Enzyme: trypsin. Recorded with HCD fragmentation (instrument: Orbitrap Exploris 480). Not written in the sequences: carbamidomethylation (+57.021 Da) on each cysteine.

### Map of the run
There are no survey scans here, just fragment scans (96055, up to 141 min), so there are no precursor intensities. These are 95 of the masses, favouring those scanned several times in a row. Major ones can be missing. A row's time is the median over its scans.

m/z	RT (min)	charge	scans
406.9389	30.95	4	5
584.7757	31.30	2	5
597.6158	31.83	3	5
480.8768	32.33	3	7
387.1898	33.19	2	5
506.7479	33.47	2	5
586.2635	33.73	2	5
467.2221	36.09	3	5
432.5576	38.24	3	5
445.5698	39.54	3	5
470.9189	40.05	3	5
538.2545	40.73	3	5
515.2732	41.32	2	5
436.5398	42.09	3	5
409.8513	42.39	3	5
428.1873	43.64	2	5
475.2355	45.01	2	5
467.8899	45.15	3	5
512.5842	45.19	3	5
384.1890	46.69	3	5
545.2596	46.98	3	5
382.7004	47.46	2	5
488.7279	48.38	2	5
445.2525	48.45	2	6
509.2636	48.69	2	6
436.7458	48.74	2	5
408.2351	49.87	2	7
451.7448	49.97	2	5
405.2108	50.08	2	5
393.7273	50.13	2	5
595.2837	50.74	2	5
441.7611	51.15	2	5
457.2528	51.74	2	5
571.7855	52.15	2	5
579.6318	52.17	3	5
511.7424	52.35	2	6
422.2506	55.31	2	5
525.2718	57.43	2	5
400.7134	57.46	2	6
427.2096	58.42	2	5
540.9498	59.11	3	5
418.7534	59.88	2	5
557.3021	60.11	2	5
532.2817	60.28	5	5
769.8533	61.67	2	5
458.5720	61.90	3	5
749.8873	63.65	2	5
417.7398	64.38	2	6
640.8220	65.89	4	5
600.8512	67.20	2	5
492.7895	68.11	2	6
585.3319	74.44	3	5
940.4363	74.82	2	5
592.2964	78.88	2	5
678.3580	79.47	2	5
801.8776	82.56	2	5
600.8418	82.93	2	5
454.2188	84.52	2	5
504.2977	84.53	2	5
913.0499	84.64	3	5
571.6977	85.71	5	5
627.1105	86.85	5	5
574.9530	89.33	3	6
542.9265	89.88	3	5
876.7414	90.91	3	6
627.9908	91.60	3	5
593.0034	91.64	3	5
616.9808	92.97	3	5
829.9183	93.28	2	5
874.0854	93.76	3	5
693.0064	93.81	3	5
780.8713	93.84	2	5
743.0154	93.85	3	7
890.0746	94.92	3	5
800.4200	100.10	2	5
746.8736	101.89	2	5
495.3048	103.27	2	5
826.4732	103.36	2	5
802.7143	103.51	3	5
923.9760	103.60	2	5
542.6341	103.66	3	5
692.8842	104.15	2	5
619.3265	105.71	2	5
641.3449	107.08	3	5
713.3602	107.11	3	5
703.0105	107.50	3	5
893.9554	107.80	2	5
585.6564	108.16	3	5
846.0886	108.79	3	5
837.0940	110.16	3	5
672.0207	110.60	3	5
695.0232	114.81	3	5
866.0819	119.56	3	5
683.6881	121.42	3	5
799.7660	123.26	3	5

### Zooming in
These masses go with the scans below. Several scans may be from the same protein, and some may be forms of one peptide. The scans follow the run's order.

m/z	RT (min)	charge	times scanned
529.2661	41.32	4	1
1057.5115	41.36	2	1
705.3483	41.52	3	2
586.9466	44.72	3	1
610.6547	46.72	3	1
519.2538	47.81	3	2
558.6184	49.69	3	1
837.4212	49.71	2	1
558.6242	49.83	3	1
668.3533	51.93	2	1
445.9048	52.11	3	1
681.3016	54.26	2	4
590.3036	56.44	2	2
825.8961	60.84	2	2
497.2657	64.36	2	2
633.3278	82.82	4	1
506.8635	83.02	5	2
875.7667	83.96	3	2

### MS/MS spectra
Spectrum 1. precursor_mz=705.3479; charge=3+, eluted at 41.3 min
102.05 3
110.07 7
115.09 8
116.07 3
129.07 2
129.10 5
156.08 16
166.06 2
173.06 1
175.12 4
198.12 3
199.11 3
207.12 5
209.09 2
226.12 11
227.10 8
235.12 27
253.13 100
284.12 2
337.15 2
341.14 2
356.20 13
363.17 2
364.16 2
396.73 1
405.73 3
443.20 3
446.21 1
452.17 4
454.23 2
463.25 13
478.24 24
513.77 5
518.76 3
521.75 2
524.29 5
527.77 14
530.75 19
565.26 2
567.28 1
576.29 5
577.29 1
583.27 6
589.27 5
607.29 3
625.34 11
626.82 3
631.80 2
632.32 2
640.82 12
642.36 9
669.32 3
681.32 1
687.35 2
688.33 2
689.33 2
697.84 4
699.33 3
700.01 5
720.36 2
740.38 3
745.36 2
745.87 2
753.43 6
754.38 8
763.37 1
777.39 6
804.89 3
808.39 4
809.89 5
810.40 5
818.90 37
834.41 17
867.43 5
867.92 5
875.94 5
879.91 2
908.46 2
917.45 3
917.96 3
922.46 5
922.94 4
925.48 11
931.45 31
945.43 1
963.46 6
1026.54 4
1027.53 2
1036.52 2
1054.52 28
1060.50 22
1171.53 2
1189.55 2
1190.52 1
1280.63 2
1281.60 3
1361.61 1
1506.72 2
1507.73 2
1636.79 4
Peptide: AGARPATKGDEPEGGLEPQPH - near certain
From: ATP-dependent zinc metalloprotease FtsH (hflB, Q1MC76, Rhizobium johnstonii)
Peak annotations:
* 156.08 = y1
* 253.13 = y2
* 478.24 = y4
* 607.29 = y5
* 720.36 = y6
* 777.39 = y7
* 834.41 = y8
* 963.46 = y9
* 1060.50 = y10
* 530.75 = y10²⁺
* 1189.55 = y11
* 1361.61 = y13
* 879.91 = y17²⁺
* 129.07 = b2
* 356.20 = b4
* 524.29 = b6
* 625.34 = b7
* 753.43 = b8
* 405.73 = b9²⁺
* 925.48 = b10
* 463.25 = b10²⁺
* 1054.52 = b11
* 527.77 = b11²⁺
* 576.29 = b12²⁺
* 1280.63 = b13
* 640.82 = b13²⁺
* 669.32 = b14²⁺
* 697.84 = b15²⁺
* 1507.73 = b16
* 754.38 = b16²⁺
* 1636.79 = b17
* 818.90 = b17²⁺
* 867.43 = b18²⁺
* 931.45 = b19²⁺
* 235.12 = y2-H2O
* 363.17 = y3-H2O
* 364.16 = y3-NH3
* 589.27 = y5-H2O
* 945.43 = y9-H2O
* 521.75 = y10-H2O²⁺
* 1171.53 = y11-H2O
* 396.73 = b9-H2O²⁺
* 908.46 = b10-NH3
* 1036.52 = b11-H2O
* 518.76 = b11-H2O²⁺
* 567.28 = b12-H2O²⁺
* 631.80 = b13-H2O²⁺
* 689.33 = b15-NH3²⁺
* 745.36 = b16-H2O²⁺
* 745.87 = b16-NH3²⁺
* 809.89 = b17-H2O²⁺
* 922.46 = b19-H2O²⁺
* 922.94 = b19-NH3²⁺
* 1026.54 = a11
* 699.33 = precursor-H2O³⁺
* 173.06 = GD internal
* 198.12 = PQ-CO internal
* 199.11 = EP-CO internal
* 209.09 = EP-H2O internal
* 226.12 = PQ internal
* 227.10 = EP internal
* 284.12 = PEG internal
* 454.23 = PEGGL internal
* 583.27 = PEGGLE internal
* 102.05 = E immonium
* 110.07 = H immonium

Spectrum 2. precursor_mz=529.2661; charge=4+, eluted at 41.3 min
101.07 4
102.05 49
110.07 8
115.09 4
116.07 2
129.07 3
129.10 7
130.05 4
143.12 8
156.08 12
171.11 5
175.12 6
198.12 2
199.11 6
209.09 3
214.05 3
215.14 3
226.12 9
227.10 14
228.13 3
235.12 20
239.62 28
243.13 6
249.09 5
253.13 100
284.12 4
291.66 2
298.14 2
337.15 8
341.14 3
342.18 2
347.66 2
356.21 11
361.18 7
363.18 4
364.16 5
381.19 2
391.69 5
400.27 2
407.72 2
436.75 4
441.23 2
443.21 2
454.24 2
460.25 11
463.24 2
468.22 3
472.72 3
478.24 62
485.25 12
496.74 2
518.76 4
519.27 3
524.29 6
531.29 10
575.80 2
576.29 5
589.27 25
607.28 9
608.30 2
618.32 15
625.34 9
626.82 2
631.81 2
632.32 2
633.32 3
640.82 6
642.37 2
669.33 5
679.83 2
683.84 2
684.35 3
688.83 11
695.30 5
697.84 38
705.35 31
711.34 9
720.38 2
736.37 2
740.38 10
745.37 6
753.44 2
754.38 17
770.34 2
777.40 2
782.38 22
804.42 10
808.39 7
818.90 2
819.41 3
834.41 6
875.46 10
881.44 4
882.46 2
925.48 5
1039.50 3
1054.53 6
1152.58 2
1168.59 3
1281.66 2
The same neutral mass as scan 1, at another charge and at about the same time. Recurring here: that scan's b17²⁺, y1, y2, y4, y5, y6, y7 and y8.
Peptide: AGARPATKGDEPEGGLEPQPH - very likely
From: ATP-dependent zinc metalloprotease FtsH (hflB, Q1MC76, Rhizobium johnstonii)
Peak annotations:
* 156.08 = y1
* 253.13 = y2
* 381.19 = y3
* 478.24 = y4
* 239.62 = y4²⁺
* 607.28 = y5
* 720.38 = y6
* 777.40 = y7
* 834.41 = y8
* 129.07 = b2
* 524.29 = b6
* 625.34 = b7
* 753.44 = b8
* 925.48 = b10
* 463.24 = b10²⁺
* 1054.53 = b11
* 576.29 = b12²⁺
* 640.82 = b13²⁺
* 669.33 = b14²⁺
* 697.84 = b15²⁺
* 754.38 = b16²⁺
* 818.90 = b17²⁺
* 235.12 = y2-H2O
* 363.18 = y3-H2O
* 364.16 = y3-NH3
* 589.27 = y5-H2O
* 454.24 = b10-H2O²⁺
* 518.76 = b11-H2O²⁺
* 631.81 = b13-H2O²⁺
* 688.83 = b15-H2O²⁺
* 745.37 = b16-H2O²⁺
* 101.07 = a2
* 143.12 = GL-CO internal
* 171.11 = GL internal
* 198.12 = PQ-CO internal
* 199.11 = EP-CO internal
* 209.09 = EP-H2O internal
* 215.14 = LE-CO internal
* 226.12 = PQ internal
* 227.10 = EP internal
* 228.13 = GGL internal
* 243.13 = LE internal
* 284.12 = PEG internal
* 341.14 = PEGG internal
* 102.05 = E immonium
* 110.07 = H immonium
* 819.41 = b17²⁺ 13C

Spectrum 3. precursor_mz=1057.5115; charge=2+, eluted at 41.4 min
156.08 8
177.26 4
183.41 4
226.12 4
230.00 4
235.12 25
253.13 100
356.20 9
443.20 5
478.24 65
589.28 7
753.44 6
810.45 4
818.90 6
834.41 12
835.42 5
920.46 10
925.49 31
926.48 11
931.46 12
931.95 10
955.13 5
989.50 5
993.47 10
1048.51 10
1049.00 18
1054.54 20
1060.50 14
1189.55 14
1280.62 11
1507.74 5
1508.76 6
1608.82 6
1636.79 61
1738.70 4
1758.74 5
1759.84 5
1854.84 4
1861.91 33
The same neutral mass as scan 1, in a different charge state and at about the same time. Shared peaks include that scan's b17²⁺, b19²⁺, y1, y2, y4, y8, y10 and y11.
Peptide: AGARPATKGDEPEGGLEPQPH - near certain
From: ATP-dependent zinc metalloprotease FtsH (hflB, Q1MC76, Rhizobium johnstonii)
Peak annotations:
* 156.08 = y1
* 253.13 = y2
* 478.24 = y4
* 834.41 = y8
* 1060.50 = y10
* 1189.55 = y11
* 993.47 = y19²⁺
* 356.20 = b4
* 753.44 = b8
* 810.45 = b9
* 925.49 = b10
* 1054.54 = b11
* 1280.62 = b13
* 1507.74 = b16
* 1636.79 = b17
* 818.90 = b17²⁺
* 1861.91 = b19
* 931.46 = b19²⁺
* 235.12 = y2-H2O
* 589.28 = y5-H2O
* 1048.51 = precursor-H2O²⁺
* 1049.00 = precursor-NH3²⁺
* 226.12 = PQ internal
* 1508.76 = b16 13C

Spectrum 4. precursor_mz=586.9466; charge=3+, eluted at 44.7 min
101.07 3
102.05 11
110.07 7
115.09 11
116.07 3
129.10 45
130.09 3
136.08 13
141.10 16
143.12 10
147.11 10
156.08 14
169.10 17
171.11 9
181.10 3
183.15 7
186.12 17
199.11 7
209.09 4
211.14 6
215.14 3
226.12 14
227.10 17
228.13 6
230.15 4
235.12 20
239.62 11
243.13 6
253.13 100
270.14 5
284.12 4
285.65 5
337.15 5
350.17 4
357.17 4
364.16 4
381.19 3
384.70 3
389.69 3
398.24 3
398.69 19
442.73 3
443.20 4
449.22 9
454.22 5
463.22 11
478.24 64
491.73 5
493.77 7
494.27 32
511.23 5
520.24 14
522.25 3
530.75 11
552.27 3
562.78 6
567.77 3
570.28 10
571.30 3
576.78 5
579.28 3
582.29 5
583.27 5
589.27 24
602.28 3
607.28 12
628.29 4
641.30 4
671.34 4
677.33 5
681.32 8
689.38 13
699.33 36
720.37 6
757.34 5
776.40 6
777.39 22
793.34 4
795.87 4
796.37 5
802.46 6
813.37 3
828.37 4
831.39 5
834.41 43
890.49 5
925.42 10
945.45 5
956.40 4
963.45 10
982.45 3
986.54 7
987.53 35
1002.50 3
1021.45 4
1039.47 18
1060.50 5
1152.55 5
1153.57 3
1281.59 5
Against scan 3, the neutral mass is about 355.19 Da lighter. Shared peaks include scan 3's y1, y2, y4, y8 and y10. Shifted by that mass: that scan's b8 to 398.24 (b4 here), b10 to 570.28 (b6 here), b11 to 699.33 (b7 here), b13 to 925.42 (b9 here), b16 to 1152.55 (b12 here).
Peptide: PATKGDEPEGGLEPQPH - near certain
From: ATP-dependent zinc metalloprotease FtsH (hflB, Q1MC76, Rhizobium johnstonii)
Peak annotations:
* 156.08 = y1
* 253.13 = y2
* 381.19 = y3
* 478.24 = y4
* 239.62 = y4²⁺
* 607.28 = y5
* 720.37 = y6
* 777.39 = y7
* 834.41 = y8
* 963.45 = y9
* 1060.50 = y10
* 530.75 = y10²⁺
* 795.87 = y15²⁺
* 831.39 = y16²⁺
* 169.10 = b2
* 270.14 = b3
* 398.24 = b4
* 228.13 = b5²⁺
* 570.28 = b6
* 285.65 = b6²⁺
* 699.33 = b7
* 350.17 = b7²⁺
* 398.69 = b8²⁺
* 925.42 = b9
* 463.22 = b9²⁺
* 982.45 = b10
* 491.73 = b10²⁺
* 1039.47 = b11
* 520.24 = b11²⁺
* 1152.55 = b12
* 576.78 = b12²⁺
* 1281.59 = b13
* 641.30 = b13²⁺
* 235.12 = y2-H2O
* 364.16 = y3-NH3
* 589.27 = y5-H2O
* 945.45 = y9-H2O
* 552.27 = b6-H2O
* 681.32 = b7-H2O
* 389.69 = b8-H2O²⁺
* 1021.45 = b11-H2O
* 511.23 = b11-H2O²⁺
* 567.77 = b12-H2O²⁺
* 141.10 = a2
* 143.12 = GL-CO internal
* 171.11 = GL internal
* 186.12 = KG internal
* 199.11 = EP-CO internal
* 209.09 = EP-H2O internal
* 215.14 = LE-CO internal
* 226.12 = PQ internal
* 227.10 = EP internal
* 230.15 = TK internal
* 243.13 = LE internal
* 284.12 = PEG internal
* 357.17 = EGGL internal
* 583.27 = PEGGLE internal
* 101.07 = Q immonium
* 102.05 = E immonium
* 110.07 = H immonium
* 796.37 = y15²⁺ 13C

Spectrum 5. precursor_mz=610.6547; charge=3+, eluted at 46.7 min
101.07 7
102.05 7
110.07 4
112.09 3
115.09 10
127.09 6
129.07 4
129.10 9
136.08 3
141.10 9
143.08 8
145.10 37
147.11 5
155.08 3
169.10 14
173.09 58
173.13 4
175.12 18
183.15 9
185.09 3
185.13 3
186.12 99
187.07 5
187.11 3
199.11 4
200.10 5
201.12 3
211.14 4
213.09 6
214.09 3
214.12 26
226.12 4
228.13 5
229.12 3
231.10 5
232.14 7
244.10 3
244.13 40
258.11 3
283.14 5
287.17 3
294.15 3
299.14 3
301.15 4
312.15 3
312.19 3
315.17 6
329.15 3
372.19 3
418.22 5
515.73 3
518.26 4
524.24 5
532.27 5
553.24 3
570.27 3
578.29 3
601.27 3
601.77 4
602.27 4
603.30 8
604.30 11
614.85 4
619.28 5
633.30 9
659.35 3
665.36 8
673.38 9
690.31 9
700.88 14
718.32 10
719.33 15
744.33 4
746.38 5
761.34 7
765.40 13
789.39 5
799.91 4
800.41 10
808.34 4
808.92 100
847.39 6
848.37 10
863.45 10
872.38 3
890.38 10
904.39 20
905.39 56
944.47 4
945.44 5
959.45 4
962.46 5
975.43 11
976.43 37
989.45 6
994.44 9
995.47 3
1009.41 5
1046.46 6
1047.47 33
Peptide: NVSEATAQKIDNEVRR - very likely
From: ATP-dependent zinc metalloprotease FtsH (hflB, Q1MC76, Rhizobium johnstonii)
Peak annotations:
* 175.12 = y1
* 673.38 = y5
* 665.36 = y11²⁺
* 700.88 = y12²⁺
* 765.40 = y13²⁺
* 808.92 = y14²⁺
* 214.12 = b2
* 301.15 = b3
* 602.27 = b6
* 799.91 = y14-H2O²⁺
* 800.41 = y14-NH3²⁺
* 283.14 = b3-H2O
* 186.12 = a2
* 101.07 = Q immonium
* 102.05 = E immonium
* 112.09 = R-NH3 immonium
Probably mixed in: TAAAGEDANWGR/2 at m/z 609.78, with b2 173.09, y2 232.14, b3 244.13, b4 315.17, b5 372.19, y3 418.22, y5 603.30, y6 718.32, y8 904.39, y10 1046.46

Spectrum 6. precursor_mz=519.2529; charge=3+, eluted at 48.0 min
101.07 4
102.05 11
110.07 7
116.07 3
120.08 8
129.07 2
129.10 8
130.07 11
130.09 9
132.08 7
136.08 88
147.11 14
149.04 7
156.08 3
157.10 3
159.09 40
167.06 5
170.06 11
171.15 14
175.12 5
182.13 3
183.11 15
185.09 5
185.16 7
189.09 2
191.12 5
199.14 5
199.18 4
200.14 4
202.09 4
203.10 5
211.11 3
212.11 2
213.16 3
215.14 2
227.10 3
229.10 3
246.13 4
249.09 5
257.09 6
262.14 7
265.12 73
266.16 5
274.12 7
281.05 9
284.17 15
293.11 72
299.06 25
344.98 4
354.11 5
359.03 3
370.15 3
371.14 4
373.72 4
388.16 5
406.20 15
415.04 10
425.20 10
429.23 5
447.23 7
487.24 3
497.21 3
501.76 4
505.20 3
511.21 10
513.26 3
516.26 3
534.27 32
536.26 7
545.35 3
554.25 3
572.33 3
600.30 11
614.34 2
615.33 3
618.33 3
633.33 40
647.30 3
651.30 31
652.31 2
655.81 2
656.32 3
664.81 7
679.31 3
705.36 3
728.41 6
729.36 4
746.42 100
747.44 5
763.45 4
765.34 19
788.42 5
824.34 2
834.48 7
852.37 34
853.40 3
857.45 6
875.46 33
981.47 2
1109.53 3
Peptide: VVTM(ox)QEFEDAKDK - long shot
From: ATP-dependent zinc metalloprotease FtsH (hflB, Q1MC76, Rhizobium johnstonii), if the peptide is right
Peak annotations:
* 147.11 = y1
* 262.14 = y2
* 705.36 = y6
* 981.47 = y8
* 1109.53 = y9
* 679.31 = y11²⁺
* 199.14 = b2
* 447.23 = b4
* 130.09 = y1-NH3
* 429.23 = b4-H2O
* 171.15 = a2
* 513.26 = precursor-H2O³⁺
* 101.07 = Q immonium
* 102.05 = E immonium
* 120.08 = F immonium

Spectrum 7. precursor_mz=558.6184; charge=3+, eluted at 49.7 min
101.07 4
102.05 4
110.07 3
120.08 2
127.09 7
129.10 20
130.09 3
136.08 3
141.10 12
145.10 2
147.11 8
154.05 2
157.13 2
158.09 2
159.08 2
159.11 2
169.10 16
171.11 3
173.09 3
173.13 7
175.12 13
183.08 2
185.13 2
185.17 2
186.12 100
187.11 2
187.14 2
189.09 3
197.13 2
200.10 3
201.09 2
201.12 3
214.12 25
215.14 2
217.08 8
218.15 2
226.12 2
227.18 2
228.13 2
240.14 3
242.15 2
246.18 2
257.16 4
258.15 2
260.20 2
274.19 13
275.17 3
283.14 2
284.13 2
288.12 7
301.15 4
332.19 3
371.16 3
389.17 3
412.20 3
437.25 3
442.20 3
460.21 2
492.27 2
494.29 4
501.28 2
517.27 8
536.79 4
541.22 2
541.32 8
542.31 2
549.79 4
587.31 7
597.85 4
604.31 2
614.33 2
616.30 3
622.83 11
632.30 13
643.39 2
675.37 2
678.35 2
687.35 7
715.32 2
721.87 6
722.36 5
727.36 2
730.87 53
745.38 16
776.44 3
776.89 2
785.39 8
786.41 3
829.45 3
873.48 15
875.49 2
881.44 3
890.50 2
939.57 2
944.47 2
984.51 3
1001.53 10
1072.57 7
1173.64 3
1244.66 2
Relative to scan 5, the neutral mass is about 156.11 Da lighter. Recurring here: that scan's b2, b3 and y1. Moved by the same mass, divided by the ion's charge: that scan's y5 to 517.27 (y4 here), y11²⁺ to 587.31 (y10²⁺ here), y12²⁺ to 622.83 (y11²⁺ here), y13²⁺ to 687.35 (y12²⁺ here), y14²⁺ to 730.87 (y13²⁺ here).
Peptide: NVSEATAQKIDNEVR - near certain
From: ATP-dependent zinc metalloprotease FtsH (hflB, Q1MC76, Rhizobium johnstonii)
Peak annotations:
* 175.12 = y1
* 274.19 = y2
* 517.27 = y4
* 632.30 = y5
* 745.38 = y6
* 873.48 = y7
* 437.25 = y7²⁺
* 1001.53 = y8
* 501.28 = y8²⁺
* 1072.57 = y9
* 536.79 = y9²⁺
* 587.31 = y10²⁺
* 1244.66 = y11
* 622.83 = y11²⁺
* 687.35 = y12²⁺
* 730.87 = y13²⁺
* 214.12 = b2
* 301.15 = b3
* 158.09 = y1-NH3
* 257.16 = y2-NH3
* 984.51 = y8-NH3
* 492.27 = y8-H2O²⁺
* 678.35 = y12-H2O²⁺
* 721.87 = y13-H2O²⁺
* 722.36 = y13-NH3²⁺
* 283.14 = b3-H2O
* 284.13 = b3-NH3
* 186.12 = a2
* 145.10 = AT-CO internal
* 159.11 = VS-CO internal
* 169.10 = VS-H2O internal
* 173.09 = AT internal
* 183.08 = EA-H2O internal
* 187.11 = VS internal
* 189.09 = SE-CO internal
* 200.10 = AQ internal
* 201.09 = EA internal
* 217.08 = SE internal
* 288.12 = SEA internal
* 389.17 = SEAT internal
* 101.07 = Q immonium
* 102.05 = E immonium

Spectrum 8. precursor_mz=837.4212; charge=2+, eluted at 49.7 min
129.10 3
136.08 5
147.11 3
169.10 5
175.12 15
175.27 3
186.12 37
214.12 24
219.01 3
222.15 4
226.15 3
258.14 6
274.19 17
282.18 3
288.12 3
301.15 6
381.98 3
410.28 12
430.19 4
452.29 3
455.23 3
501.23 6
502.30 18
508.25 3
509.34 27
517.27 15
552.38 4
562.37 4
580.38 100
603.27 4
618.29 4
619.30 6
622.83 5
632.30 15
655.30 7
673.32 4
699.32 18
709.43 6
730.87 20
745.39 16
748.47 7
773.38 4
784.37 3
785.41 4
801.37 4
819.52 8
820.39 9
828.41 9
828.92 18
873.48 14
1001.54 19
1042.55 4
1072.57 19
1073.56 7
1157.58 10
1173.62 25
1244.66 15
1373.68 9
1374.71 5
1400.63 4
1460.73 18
Same neutral mass as scan 7, at another charge and at about the same time. The peaks in common include that scan's y5, y6, y7, y8, y9, y11, y11²⁺ and y13²⁺.
Peptide: NVSEATAQKIDNEVR - very likely
From: ATP-dependent zinc metalloprotease FtsH (hflB, Q1MC76, Rhizobium johnstonii)
Peak annotations:
* 175.12 = y1
* 274.19 = y2
* 517.27 = y4
* 632.30 = y5
* 745.39 = y6
* 873.48 = y7
* 1001.54 = y8
* 1072.57 = y9
* 1173.62 = y10
* 1244.66 = y11
* 622.83 = y11²⁺
* 1460.73 = y13
* 730.87 = y13²⁺
* 214.12 = b2
* 301.15 = b3
* 430.19 = b4
* 501.23 = b5
* 673.32 = b7
* 801.37 = b8
* 1042.55 = b10
* 1157.58 = b11
* 655.30 = b7-H2O
* 186.12 = a2
* 773.38 = a8
* 828.41 = precursor-H2O²⁺
* 828.92 = precursor-NH3²⁺
* 288.12 = SEA internal

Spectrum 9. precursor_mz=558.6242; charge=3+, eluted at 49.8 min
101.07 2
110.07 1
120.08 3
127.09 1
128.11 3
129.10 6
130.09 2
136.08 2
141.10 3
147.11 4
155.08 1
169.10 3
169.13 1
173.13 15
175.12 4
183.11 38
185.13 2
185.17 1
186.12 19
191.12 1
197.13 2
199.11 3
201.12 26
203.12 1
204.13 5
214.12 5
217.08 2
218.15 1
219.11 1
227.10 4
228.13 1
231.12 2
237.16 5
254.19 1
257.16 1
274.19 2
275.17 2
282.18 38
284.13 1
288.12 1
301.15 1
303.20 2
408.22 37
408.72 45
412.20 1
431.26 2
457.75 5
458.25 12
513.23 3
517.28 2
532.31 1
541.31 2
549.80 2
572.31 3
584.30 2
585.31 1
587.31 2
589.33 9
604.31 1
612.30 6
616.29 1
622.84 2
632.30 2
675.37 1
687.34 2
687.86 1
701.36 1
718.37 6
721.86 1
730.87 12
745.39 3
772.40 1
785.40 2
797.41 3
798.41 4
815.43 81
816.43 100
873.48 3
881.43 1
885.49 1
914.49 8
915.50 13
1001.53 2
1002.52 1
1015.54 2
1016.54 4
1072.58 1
Same precursor as scan 7 and at about the same time. The peaks in common include that scan's y5, y6, y7, y8, y9, y10²⁺, y11²⁺ and y13²⁺.
Peptide: NVSEATAQKIDNEVR - very likely
From: ATP-dependent zinc metalloprotease FtsH (hflB, Q1MC76, Rhizobium johnstonii)
Peak annotations:
* 175.12 = y1
* 274.19 = y2
* 517.28 = y4
* 632.30 = y5
* 745.39 = y6
* 873.48 = y7
* 1001.53 = y8
* 1072.58 = y9
* 587.31 = y10²⁺
* 622.84 = y11²⁺
* 730.87 = y13²⁺
* 214.12 = b2
* 301.15 = b3
* 257.16 = y2-NH3
* 721.86 = y13-H2O²⁺
* 186.12 = a2
* 101.07 = Q immonium
Probably mixed in: VTVPEGTQVGK/2 at m/z 557.81, with y1 147.11, b2 201.12, y2 204.13, y3 303.20, y4 431.26, y5 532.31, y6 589.33, y7 718.37, y8 815.43, y9 914.49, y10 1015.54

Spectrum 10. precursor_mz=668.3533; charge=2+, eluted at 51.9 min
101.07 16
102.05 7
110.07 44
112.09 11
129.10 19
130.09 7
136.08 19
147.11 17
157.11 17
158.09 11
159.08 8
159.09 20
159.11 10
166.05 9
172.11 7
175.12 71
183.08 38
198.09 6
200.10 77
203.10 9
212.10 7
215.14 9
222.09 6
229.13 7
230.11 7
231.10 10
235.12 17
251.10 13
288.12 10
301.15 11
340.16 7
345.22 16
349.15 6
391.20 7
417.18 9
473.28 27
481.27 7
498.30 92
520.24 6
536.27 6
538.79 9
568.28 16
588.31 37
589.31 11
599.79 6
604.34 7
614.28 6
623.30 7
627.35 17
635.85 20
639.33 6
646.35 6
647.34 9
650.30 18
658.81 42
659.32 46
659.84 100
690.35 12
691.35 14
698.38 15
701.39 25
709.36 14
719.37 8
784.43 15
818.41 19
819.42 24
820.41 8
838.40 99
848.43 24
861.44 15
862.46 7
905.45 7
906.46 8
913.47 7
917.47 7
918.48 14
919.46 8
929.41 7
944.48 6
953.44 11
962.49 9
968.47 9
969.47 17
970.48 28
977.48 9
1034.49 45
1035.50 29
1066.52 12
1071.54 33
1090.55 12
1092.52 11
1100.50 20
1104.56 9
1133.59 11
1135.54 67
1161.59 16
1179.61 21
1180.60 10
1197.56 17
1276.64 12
Peptide: RLIDEAYTQAR - near certain
From: ATP-dependent zinc metalloprotease FtsH (hflB, Q1MC76, Rhizobium johnstonii)
Peak annotations:
* 175.12 = y1
* 709.36 = y6
* 838.40 = y7
* 953.44 = y8
* 1066.52 = y9
* 1179.61 = y10
* 498.30 = b4
* 627.35 = b5
* 698.38 = b6
* 861.44 = b7
* 962.49 = b8
* 1090.55 = b9
* 1161.59 = b10
* 157.11 = y1-H2O
* 158.09 = y1-NH3
* 229.13 = y2-NH3
* 691.35 = y6-H2O
* 820.41 = y7-H2O
* 481.27 = b4-NH3
* 944.48 = b8-H2O
* 659.84 = precursor-NH3²⁺
* 101.07 = Q immonium
* 102.05 = E immonium
* 112.09 = R-NH3 immonium
* 136.08 = Y immonium
Probably mixed in: AQTGEM(ox)IDQGLR/2 at m/z 667.82, with b2 200.10, b3 301.15, y3 345.22, y4 473.28, y5 588.31, y6 701.39, y7 848.43, y8 977.48, y9 1034.49, y10 1135.54

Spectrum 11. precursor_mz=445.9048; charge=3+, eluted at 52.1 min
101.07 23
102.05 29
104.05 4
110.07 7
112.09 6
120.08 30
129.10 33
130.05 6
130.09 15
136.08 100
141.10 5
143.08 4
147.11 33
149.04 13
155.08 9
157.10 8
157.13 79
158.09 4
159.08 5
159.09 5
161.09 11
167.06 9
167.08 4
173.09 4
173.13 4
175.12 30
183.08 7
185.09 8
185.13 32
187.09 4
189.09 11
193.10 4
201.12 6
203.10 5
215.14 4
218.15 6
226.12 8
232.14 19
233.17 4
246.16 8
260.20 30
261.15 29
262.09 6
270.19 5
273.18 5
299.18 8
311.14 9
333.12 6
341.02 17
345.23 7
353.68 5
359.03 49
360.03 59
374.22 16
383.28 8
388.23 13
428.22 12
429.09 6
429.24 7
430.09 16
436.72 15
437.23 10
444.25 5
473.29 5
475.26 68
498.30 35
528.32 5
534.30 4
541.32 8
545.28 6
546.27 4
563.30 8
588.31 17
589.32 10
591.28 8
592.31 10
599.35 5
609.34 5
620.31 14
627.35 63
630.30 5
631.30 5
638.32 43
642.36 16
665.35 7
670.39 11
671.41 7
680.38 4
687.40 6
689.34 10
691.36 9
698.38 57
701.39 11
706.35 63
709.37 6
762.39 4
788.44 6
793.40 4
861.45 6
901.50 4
Same neutral mass as scan 10, in a different charge state and at about the same time. Recurring here: that scan's b4, b5, b6, b7, y1 and y6.
Peptide: RLIDEAYTQAR - near certain
From: ATP-dependent zinc metalloprotease FtsH (hflB, Q1MC76, Rhizobium johnstonii)
Peak annotations:
* 175.12 = y1
* 246.16 = y2
* 374.22 = y3
* 475.26 = y4
* 638.32 = y5
* 709.37 = y6
* 270.19 = b2
* 383.28 = b3
* 498.30 = b4
* 627.35 = b5
* 698.38 = b6
* 861.45 = b7
* 158.09 = y1-NH3
* 620.31 = y5-H2O
* 691.36 = y6-H2O
* 609.34 = b5-H2O
* 680.38 = b6-H2O
* 599.35 = a5
* 670.39 = a6
* 101.07 = Q immonium
* 102.05 = E immonium
* 112.09 = R-NH3 immonium
* 136.08 = Y immonium

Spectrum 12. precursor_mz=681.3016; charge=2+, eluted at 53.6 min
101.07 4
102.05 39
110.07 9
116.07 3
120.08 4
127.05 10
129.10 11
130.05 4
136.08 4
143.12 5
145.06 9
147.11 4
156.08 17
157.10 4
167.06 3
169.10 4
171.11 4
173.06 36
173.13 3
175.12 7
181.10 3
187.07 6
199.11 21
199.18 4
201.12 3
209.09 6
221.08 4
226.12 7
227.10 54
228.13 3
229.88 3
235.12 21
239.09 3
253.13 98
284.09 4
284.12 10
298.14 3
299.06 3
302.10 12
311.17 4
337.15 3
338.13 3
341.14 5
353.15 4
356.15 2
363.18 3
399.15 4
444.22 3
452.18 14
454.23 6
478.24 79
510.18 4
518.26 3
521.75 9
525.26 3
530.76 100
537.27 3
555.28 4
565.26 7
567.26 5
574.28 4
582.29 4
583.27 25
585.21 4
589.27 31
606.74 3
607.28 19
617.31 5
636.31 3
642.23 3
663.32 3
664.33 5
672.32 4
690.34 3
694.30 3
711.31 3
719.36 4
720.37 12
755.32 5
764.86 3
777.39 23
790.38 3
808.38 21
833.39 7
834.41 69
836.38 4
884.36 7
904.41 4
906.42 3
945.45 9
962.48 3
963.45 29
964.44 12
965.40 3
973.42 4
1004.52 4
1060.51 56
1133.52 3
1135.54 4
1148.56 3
Relative to scan 4, this peptide measures about 397.23 Da lighter. The peaks in common include that scan's y4, y5, y6, y7, y8, y9, y10 and y10²⁺. Moved by the same mass: scan 4's b6 to 173.06 (b2 here), b7 to 302.10 (b3 here), b10 to 585.21 (b6 here), b11 to 642.23 (b7 here), b12 to 755.32 (b8 here).
Peptide: GDEPEGGLEPQPH - near certain
From: ATP-dependent zinc metalloprotease FtsH (hflB, Q1MC76, Rhizobium johnstonii)
Peak annotations:
* 156.08 = y1
* 253.13 = y2
* 478.24 = y4
* 607.28 = y5
* 720.37 = y6
* 777.39 = y7
* 834.41 = y8
* 963.45 = y9
* 1060.51 = y10
* 530.76 = y10²⁺
* 173.06 = b2
* 302.10 = b3
* 399.15 = b4
* 585.21 = b6
* 642.23 = b7
* 755.32 = b8
* 884.36 = b9
* 235.12 = y2-H2O
* 363.18 = y3-H2O
* 589.27 = y5-H2O
* 945.45 = y9-H2O
* 521.75 = y10-H2O²⁺
* 284.09 = b3-H2O
* 510.18 = b5-H2O
* 145.06 = a2
* 143.12 = GL-CO internal
* 171.11 = GL internal
* 187.07 = EG internal
* 199.11 = EP-CO internal
* 209.09 = EP-H2O internal
* 226.12 = PQ internal
* 227.10 = EP internal
* 284.12 = PEG internal
* 338.13 = EPE-H2O internal
* 341.14 = PEGG internal
* 356.15 = EPE internal
* 454.23 = PEGGL internal
* 583.27 = PEGGLE internal
* 101.07 = Q immonium
* 102.05 = E immonium
* 110.07 = H immonium

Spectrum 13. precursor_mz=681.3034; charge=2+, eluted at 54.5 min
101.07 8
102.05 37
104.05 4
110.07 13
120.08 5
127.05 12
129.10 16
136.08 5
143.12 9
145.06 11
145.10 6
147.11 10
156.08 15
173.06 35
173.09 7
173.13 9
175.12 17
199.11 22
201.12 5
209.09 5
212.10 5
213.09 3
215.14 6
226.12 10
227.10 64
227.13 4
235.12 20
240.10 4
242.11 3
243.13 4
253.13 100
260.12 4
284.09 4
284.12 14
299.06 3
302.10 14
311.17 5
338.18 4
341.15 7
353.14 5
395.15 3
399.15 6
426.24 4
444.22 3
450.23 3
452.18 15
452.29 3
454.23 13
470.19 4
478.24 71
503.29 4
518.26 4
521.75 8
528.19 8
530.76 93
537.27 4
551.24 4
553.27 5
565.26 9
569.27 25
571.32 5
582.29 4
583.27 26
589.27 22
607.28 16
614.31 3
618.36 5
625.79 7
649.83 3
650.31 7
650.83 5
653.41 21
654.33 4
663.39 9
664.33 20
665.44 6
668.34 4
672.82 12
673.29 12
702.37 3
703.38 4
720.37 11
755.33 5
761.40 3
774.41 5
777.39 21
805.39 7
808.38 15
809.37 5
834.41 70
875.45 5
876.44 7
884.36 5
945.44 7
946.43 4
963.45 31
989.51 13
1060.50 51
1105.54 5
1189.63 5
Same precursor as scan 12. The peaks in common include scan 12's y4, y5, y6, y7, y8, y9, y10 and y10²⁺.
Peptide: GDEPEGGLEPQPH - near certain
From: ATP-dependent zinc metalloprotease FtsH (hflB, Q1MC76, Rhizobium johnstonii)
Peak annotations:
* 156.08 = y1
* 253.13 = y2
* 478.24 = y4
* 607.28 = y5
* 720.37 = y6
* 777.39 = y7
* 834.41 = y8
* 963.45 = y9
* 1060.50 = y10
* 530.76 = y10²⁺
* 173.06 = b2
* 302.10 = b3
* 399.15 = b4
* 528.19 = b5
* 755.33 = b8
* 884.36 = b9
* 235.12 = y2-H2O
* 589.27 = y5-H2O
* 945.44 = y9-H2O
* 946.43 = y9-NH3
* 521.75 = y10-H2O²⁺
* 284.09 = b3-H2O
* 145.06 = a2
* 199.11 = EP-CO internal
* 209.09 = EP-H2O internal
* 215.14 = LE-CO internal
* 226.12 = PQ internal
* 227.10 = EP internal
* 243.13 = LE internal
* 284.12 = PEG internal
* 341.15 = PEGG internal
* 454.23 = PEGGL internal
* 583.27 = PEGGLE internal
* 101.07 = Q immonium
* 102.05 = E immonium
* 110.07 = H immonium

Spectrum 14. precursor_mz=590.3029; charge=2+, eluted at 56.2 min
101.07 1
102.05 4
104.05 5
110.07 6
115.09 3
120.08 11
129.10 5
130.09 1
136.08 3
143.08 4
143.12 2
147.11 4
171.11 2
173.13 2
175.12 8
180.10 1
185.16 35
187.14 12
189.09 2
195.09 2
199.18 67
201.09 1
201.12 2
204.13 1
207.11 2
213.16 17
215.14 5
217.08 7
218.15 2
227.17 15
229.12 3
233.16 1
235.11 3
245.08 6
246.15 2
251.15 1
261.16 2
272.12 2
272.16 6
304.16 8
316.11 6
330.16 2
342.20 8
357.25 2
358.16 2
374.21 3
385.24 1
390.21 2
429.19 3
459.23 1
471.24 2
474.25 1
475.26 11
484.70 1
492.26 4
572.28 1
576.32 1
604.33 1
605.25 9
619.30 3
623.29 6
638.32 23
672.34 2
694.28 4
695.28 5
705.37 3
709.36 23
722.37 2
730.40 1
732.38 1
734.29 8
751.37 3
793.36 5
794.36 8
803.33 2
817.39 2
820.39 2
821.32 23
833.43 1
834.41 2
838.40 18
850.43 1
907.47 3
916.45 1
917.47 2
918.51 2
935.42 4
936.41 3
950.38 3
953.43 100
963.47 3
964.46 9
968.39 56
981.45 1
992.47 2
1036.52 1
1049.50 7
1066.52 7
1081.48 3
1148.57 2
Compared with scan 10, this peptide measures about 156.10 Da lighter. The peaks in common include that scan's y1, y6, y7, y8 and y9. Shifted by that mass: that scan's b4 to 342.20 (b3 here), b5 to 471.24 (b4 here).
Peptide: LIDEAYTQAR - near certain
From: ATP-dependent zinc metalloprotease FtsH (hflB, Q1MC76, Rhizobium johnstonii)
Peak annotations:
* 175.12 = y1
* 246.15 = y2
* 374.21 = y3
* 475.26 = y4
* 638.32 = y5
* 709.36 = y6
* 838.40 = y7
* 953.43 = y8
* 1066.52 = y9
* 227.17 = b2
* 342.20 = b3
* 471.24 = b4
* 820.39 = y7-H2O
* 935.42 = y8-H2O
* 936.41 = y8-NH3
* 199.18 = a2
* 201.09 = EA internal
* 201.12 = ID-CO internal
* 207.11 = AY-CO internal
* 217.08 = DE-CO internal
* 229.12 = ID internal
* 235.11 = AY internal
* 245.08 = DE internal
* 316.11 = DEA internal
* 358.16 = IDE internal
* 429.19 = IDEA internal
* 101.07 = Q immonium
* 102.05 = E immonium
* 136.08 = Y immonium
Probably mixed in: HGPSIMVGGTEESWKR/3 at m/z 590.96, with b2 195.09, b5 492.26, y4 576.32, b6 623.29, y5 705.37, b7 722.37, y6 834.41, y8 992.47, y9 1049.50, y10 1148.57

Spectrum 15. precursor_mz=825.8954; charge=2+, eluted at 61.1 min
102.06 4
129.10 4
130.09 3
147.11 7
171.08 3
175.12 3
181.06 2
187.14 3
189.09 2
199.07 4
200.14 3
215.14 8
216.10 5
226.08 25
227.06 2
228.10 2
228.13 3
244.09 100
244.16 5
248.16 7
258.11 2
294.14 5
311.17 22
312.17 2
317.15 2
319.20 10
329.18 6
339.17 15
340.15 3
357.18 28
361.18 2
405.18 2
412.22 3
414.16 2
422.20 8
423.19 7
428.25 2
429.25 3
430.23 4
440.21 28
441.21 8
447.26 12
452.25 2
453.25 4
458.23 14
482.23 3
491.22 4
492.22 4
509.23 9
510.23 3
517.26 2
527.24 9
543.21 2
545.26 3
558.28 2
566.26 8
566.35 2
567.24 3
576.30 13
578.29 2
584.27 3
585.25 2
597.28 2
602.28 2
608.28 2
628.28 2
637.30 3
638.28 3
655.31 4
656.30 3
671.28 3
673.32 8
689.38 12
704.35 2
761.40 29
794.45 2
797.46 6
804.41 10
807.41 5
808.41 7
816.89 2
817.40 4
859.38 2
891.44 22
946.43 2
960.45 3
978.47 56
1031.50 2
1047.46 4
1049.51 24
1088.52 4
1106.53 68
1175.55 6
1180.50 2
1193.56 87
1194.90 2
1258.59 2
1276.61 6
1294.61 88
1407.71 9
Peptide: ENITSGASSDIEQATK - near certain
From: ATP-dependent zinc metalloprotease FtsH (hflB, Q1MC76, Rhizobium johnstonii)
Peak annotations:
* 147.11 = y1
* 248.16 = y2
* 319.20 = y3
* 447.26 = y4
* 576.30 = y5
* 689.38 = y6
* 804.41 = y7
* 891.44 = y8
* 978.47 = y9
* 1049.51 = y10
* 1106.53 = y11
* 1193.56 = y12
* 597.28 = y12²⁺
* 1294.61 = y13
* 1407.71 = y14
* 704.35 = y14²⁺
* 244.09 = b2
* 357.18 = b3
* 458.23 = b4
* 545.26 = b5
* 602.28 = b6
* 673.32 = b7
* 129.10 = y1-H2O
* 130.09 = y1-NH3
* 429.25 = y4-H2O
* 430.23 = y4-NH3
* 558.28 = y5-H2O
* 1031.50 = y10-H2O
* 1088.52 = y11-H2O
* 1175.55 = y12-H2O
* 1276.61 = y13-H2O
* 226.08 = b2-H2O
* 227.06 = b2-NH3
* 339.17 = b3-H2O
* 340.15 = b3-NH3
* 440.21 = b4-H2O
* 527.24 = b5-H2O
* 584.27 = b6-H2O
* 585.25 = b6-NH3
* 655.31 = b7-H2O
* 656.30 = b7-NH3
* 102.06 = a1
* 216.10 = a2
* 329.18 = a3
* 517.26 = a5
* 816.89 = precursor-H2O²⁺
* 171.08 = TS-H2O internal
* 187.14 = IT-CO internal
* 189.09 = TS internal
* 200.14 = NI-CO internal
* 215.14 = IT internal
* 228.13 = NI internal
* 258.11 = EQ internal
* 317.15 = TSGA internal

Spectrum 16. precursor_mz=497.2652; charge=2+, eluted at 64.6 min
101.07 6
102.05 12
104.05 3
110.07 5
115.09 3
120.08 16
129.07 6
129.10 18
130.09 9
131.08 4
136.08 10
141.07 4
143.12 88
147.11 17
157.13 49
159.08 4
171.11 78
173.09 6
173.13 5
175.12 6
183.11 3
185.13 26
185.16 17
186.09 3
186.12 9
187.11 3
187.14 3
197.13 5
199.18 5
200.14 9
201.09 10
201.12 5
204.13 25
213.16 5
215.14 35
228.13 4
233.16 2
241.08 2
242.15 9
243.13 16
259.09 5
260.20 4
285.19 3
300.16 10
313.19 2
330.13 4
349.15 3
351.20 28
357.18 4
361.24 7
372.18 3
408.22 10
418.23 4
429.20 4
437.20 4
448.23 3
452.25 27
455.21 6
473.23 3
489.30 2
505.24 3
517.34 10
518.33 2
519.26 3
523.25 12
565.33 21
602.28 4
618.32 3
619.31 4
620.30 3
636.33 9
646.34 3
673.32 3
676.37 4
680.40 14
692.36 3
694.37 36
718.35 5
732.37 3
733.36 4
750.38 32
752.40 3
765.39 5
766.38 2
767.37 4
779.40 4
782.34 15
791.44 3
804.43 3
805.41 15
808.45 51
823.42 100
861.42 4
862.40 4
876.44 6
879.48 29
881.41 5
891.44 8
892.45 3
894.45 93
Peptide: VAEELTFGK - near certain
From: ATP-dependent zinc metalloprotease FtsH (hflB, Q1MC76, Rhizobium johnstonii)
Peak annotations:
* 147.11 = y1
* 204.13 = y2
* 351.20 = y3
* 452.25 = y4
* 565.33 = y5
* 694.37 = y6
* 823.42 = y7
* 894.45 = y8
* 171.11 = b2
* 300.16 = b3
* 429.20 = b4
* 129.10 = y1-H2O
* 130.09 = y1-NH3
* 186.12 = y2-H2O
* 187.11 = y2-NH3
* 676.37 = y6-H2O
* 805.41 = y7-H2O
* 876.44 = y8-H2O
* 143.12 = a2
* 173.09 = AE-CO internal
* 187.14 = LT-CO internal
* 197.13 = LT-H2O internal
* 201.09 = AE internal
* 215.14 = LT internal
* 241.08 = EE-H2O internal
* 243.13 = EL internal
* 259.09 = EE internal
* 330.13 = AEE internal
* 372.18 = EEL internal
* 102.05 = E immonium
* 120.08 = F immonium
Probably mixed in: LAGAYGVTIK/2 at m/z 496.79, with b2 185.13, b3 242.15, y2 260.20, b4 313.19, y3 361.24, y5 517.34, y6 680.40, y8 808.45

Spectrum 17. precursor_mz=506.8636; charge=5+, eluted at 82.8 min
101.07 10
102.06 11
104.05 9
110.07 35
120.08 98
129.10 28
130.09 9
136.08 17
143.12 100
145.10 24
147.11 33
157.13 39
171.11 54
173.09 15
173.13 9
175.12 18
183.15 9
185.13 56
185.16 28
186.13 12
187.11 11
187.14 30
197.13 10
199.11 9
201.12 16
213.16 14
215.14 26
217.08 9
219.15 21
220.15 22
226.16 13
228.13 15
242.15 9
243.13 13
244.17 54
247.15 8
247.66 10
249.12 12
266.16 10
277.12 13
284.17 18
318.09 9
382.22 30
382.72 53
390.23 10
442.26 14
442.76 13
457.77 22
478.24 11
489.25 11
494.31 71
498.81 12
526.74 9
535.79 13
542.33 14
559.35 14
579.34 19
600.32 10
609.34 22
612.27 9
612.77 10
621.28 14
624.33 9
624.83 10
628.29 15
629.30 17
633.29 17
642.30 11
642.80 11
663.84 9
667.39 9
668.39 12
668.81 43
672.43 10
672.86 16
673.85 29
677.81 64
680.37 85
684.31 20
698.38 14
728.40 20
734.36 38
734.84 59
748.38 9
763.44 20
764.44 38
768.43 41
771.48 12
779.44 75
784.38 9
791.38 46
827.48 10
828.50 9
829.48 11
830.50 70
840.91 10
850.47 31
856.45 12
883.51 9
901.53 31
Peptide: LTAYHEAGHAMTALNVAVADPLHK - near certain
From: ATP-dependent zinc metalloprotease FtsH (hflB, Q1MC76, Rhizobium johnstonii)
Peak annotations:
* 147.11 = y1
* 284.17 = y2
* 494.31 = y4
* 247.66 = y4²⁺
* 609.34 = y5
* 680.37 = y6
* 779.44 = y7
* 390.23 = y7²⁺
* 850.47 = y8
* 215.14 = b2
* 642.30 = b12²⁺
* 677.81 = b13²⁺
* 734.36 = b14²⁺
* 791.38 = b15²⁺
* 840.91 = b16²⁺
* 129.10 = y1-H2O
* 130.09 = y1-NH3
* 266.16 = y2-H2O
* 197.13 = b2-H2O
* 633.29 = b12-H2O²⁺
* 668.81 = b13-H2O²⁺
* 187.14 = a2
* 242.15 = AVA internal
* 102.06 = E immonium
* 104.05 = M immonium
* 110.07 = H immonium
* 136.08 = Y immonium
* 642.80 = b12²⁺ 13C

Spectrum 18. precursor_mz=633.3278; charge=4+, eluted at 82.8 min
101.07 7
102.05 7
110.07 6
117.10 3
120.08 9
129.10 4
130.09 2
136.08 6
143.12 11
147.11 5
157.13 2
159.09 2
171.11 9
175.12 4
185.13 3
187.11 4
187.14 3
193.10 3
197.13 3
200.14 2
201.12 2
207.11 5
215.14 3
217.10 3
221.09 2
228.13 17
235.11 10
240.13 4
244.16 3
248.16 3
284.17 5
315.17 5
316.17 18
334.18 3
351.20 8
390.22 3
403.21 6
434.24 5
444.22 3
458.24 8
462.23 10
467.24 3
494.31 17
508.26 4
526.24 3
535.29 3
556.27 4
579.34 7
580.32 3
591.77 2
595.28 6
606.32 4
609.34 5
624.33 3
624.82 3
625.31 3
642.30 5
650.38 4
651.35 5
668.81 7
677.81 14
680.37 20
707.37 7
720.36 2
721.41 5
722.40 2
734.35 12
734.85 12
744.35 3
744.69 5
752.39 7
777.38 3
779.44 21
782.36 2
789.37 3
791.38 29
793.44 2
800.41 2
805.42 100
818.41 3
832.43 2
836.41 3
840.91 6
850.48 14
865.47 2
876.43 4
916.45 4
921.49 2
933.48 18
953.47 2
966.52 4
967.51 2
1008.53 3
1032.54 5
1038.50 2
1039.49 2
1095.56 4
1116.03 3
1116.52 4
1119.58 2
The same neutral mass as scan 17, in a different charge state and at about the same time. The peaks in common include scan 17's y1, y2, y4, y5, y6, y7, y7²⁺ and y8.
Peptide: LTAYHEAGHAMTALNVAVADPLHK - near certain
From: ATP-dependent zinc metalloprotease FtsH (hflB, Q1MC76, Rhizobium johnstonii)
Peak annotations:
* 147.11 = y1
* 284.17 = y2
* 494.31 = y4
* 609.34 = y5
* 680.37 = y6
* 779.44 = y7
* 390.22 = y7²⁺
* 850.48 = y8
* 215.14 = b2
* 526.24 = b10²⁺
* 591.77 = b11²⁺
* 642.30 = b12²⁺
* 677.81 = b13²⁺
* 734.35 = b14²⁺
* 791.38 = b15²⁺
* 840.91 = b16²⁺
* 876.43 = b17²⁺
* 129.10 = y1-H2O
* 130.09 = y1-NH3
* 580.32 = y11-NH3²⁺
* 197.13 = b2-H2O
* 668.81 = b13-H2O²⁺
* 782.36 = b15-H2O²⁺
* 187.14 = a2
* 102.05 = E immonium
* 110.07 = H immonium
* 136.08 = Y immonium
* 734.85 = b14²⁺ 13C

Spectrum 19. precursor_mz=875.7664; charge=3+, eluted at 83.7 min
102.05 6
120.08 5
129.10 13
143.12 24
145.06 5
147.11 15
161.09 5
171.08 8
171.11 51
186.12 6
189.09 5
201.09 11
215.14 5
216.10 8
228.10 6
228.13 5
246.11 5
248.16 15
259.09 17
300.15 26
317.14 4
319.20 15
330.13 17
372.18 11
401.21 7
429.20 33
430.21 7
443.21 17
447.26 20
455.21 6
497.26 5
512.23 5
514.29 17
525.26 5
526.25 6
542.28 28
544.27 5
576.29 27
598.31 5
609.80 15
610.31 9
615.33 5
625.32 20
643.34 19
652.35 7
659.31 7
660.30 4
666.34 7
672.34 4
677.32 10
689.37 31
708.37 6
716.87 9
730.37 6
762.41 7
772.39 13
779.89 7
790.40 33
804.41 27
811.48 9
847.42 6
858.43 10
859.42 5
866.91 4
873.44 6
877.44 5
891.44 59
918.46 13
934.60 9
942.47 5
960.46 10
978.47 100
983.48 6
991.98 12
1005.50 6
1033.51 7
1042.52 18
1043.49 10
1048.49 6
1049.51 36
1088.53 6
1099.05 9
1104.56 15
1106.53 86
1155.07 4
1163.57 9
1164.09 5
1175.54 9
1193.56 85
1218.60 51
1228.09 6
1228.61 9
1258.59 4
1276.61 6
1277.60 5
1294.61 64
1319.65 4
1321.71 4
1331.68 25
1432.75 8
Relative to scan 15, the neutral mass is about 974.50 Da heavier. The peaks in common include scan 15's y6, y7, y8, y9, y10, y11, y12 and y13. Shifted by that mass: scan 15's b2 to 1218.60 (b11 here), b3 to 1331.68 (b12 here), b4 to 1432.75 (b13 here).
Peptide: VAEELTFGKENITSGASSDIEQATK - near certain
From: ATP-dependent zinc metalloprotease FtsH (hflB, Q1MC76, Rhizobium johnstonii)
Peak annotations:
* 147.11 = y1
* 248.16 = y2
* 319.20 = y3
* 447.26 = y4
* 576.29 = y5
* 689.37 = y6
* 804.41 = y7
* 891.44 = y8
* 978.47 = y9
* 1049.51 = y10
* 525.26 = y10²⁺
* 1106.53 = y11
* 1193.56 = y12
* 1294.61 = y13
* 918.46 = y18²⁺
* 991.98 = y19²⁺
* 1042.52 = y20²⁺
* 1099.05 = y21²⁺
* 1163.57 = y22²⁺
* 1228.09 = y23²⁺
* 171.11 = b2
* 300.15 = b3
* 429.20 = b4
* 542.28 = b5
* 643.34 = b6
* 790.40 = b7
* 847.42 = b8
* 1104.56 = b10
* 1218.60 = b11
* 609.80 = b11²⁺
* 1331.68 = b12
* 666.34 = b12²⁺
* 1432.75 = b13
* 716.87 = b13²⁺
* 129.10 = y1-H2O
* 960.46 = y9-H2O
* 1088.53 = y11-H2O
* 1175.54 = y12-H2O
* 1276.61 = y13-H2O
* 1277.60 = y13-NH3
* 983.48 = y19-NH3²⁺
* 1033.51 = y20-H2O²⁺
* 1155.07 = y22-NH3²⁺
* 625.32 = b6-H2O
* 772.39 = b7-H2O
* 544.27 = b10-NH3²⁺
* 779.89 = b15-H2O²⁺
* 859.42 = b17-NH3²⁺
* 143.12 = a2
* 401.21 = a4
* 514.29 = a5
* 615.33 = a6
* 145.06 = SG internal
* 161.09 = TS-CO internal
* 171.08 = TS-H2O internal
* 186.12 = GK internal
* 189.09 = TS internal
* 201.09 = AE internal
* 215.14 = LT internal
* 216.10 = SGA internal
* 228.10 = TSG-H2O internal
* 228.13 = NI internal
* 246.11 = TSG internal
* 259.09 = EE internal
* 317.14 = TSGA internal
* 330.13 = AEE internal
* 372.18 = EEL internal
* 443.21 = AEEL internal
* 102.05 = E immonium
* 120.08 = F immonium

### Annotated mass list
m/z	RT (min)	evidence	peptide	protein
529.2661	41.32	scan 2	AGARPATKGDEPEGGLEPQPH	hflB
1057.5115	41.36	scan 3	AGARPATKGDEPEGGLEPQPH	hflB
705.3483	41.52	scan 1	AGARPATKGDEPEGGLEPQPH	hflB
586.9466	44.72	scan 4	PATKGDEPEGGLEPQPH	hflB
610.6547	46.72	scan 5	NVSEATAQKIDNEVRR	hflB
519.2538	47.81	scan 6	VVTM(ox)QEFEDAKDK (only a guess)	hflB, if the peptide is right
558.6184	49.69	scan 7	NVSEATAQKIDNEVR	hflB
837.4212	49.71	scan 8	NVSEATAQKIDNEVR	hflB
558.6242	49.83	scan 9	NVSEATAQKIDNEVR	hflB
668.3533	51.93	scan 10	RLIDEAYTQAR	hflB
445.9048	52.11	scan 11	RLIDEAYTQAR	hflB
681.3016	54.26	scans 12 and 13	GDEPEGGLEPQPH	hflB
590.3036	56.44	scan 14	LIDEAYTQAR	hflB
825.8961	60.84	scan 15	ENITSGASSDIEQATK	hflB
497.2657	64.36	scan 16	VAEELTFGK	hflB
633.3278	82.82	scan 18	LTAYHEAGHAMTALNVAVADPLHK	hflB
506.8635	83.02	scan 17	LTAYHEAGHAMTALNVAVADPLHK	hflB
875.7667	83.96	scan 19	VAEELTFGKENITSGASSDIEQATK	hflB

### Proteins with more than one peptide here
- Scans 1, 2, 3, 4, 5, 7, 8, 9, 10, 11, 12, 13, 14, 15, 16, 17, 18 and 19: 11 peptides of ATP-dependent zinc metalloprotease FtsH (hflB, Q1MC76, Rhizobium johnstonii). These scans cover residues 416-439, 480-504, 542-567 and 623-643 of its 643 residues. Scan 6 may belong here too.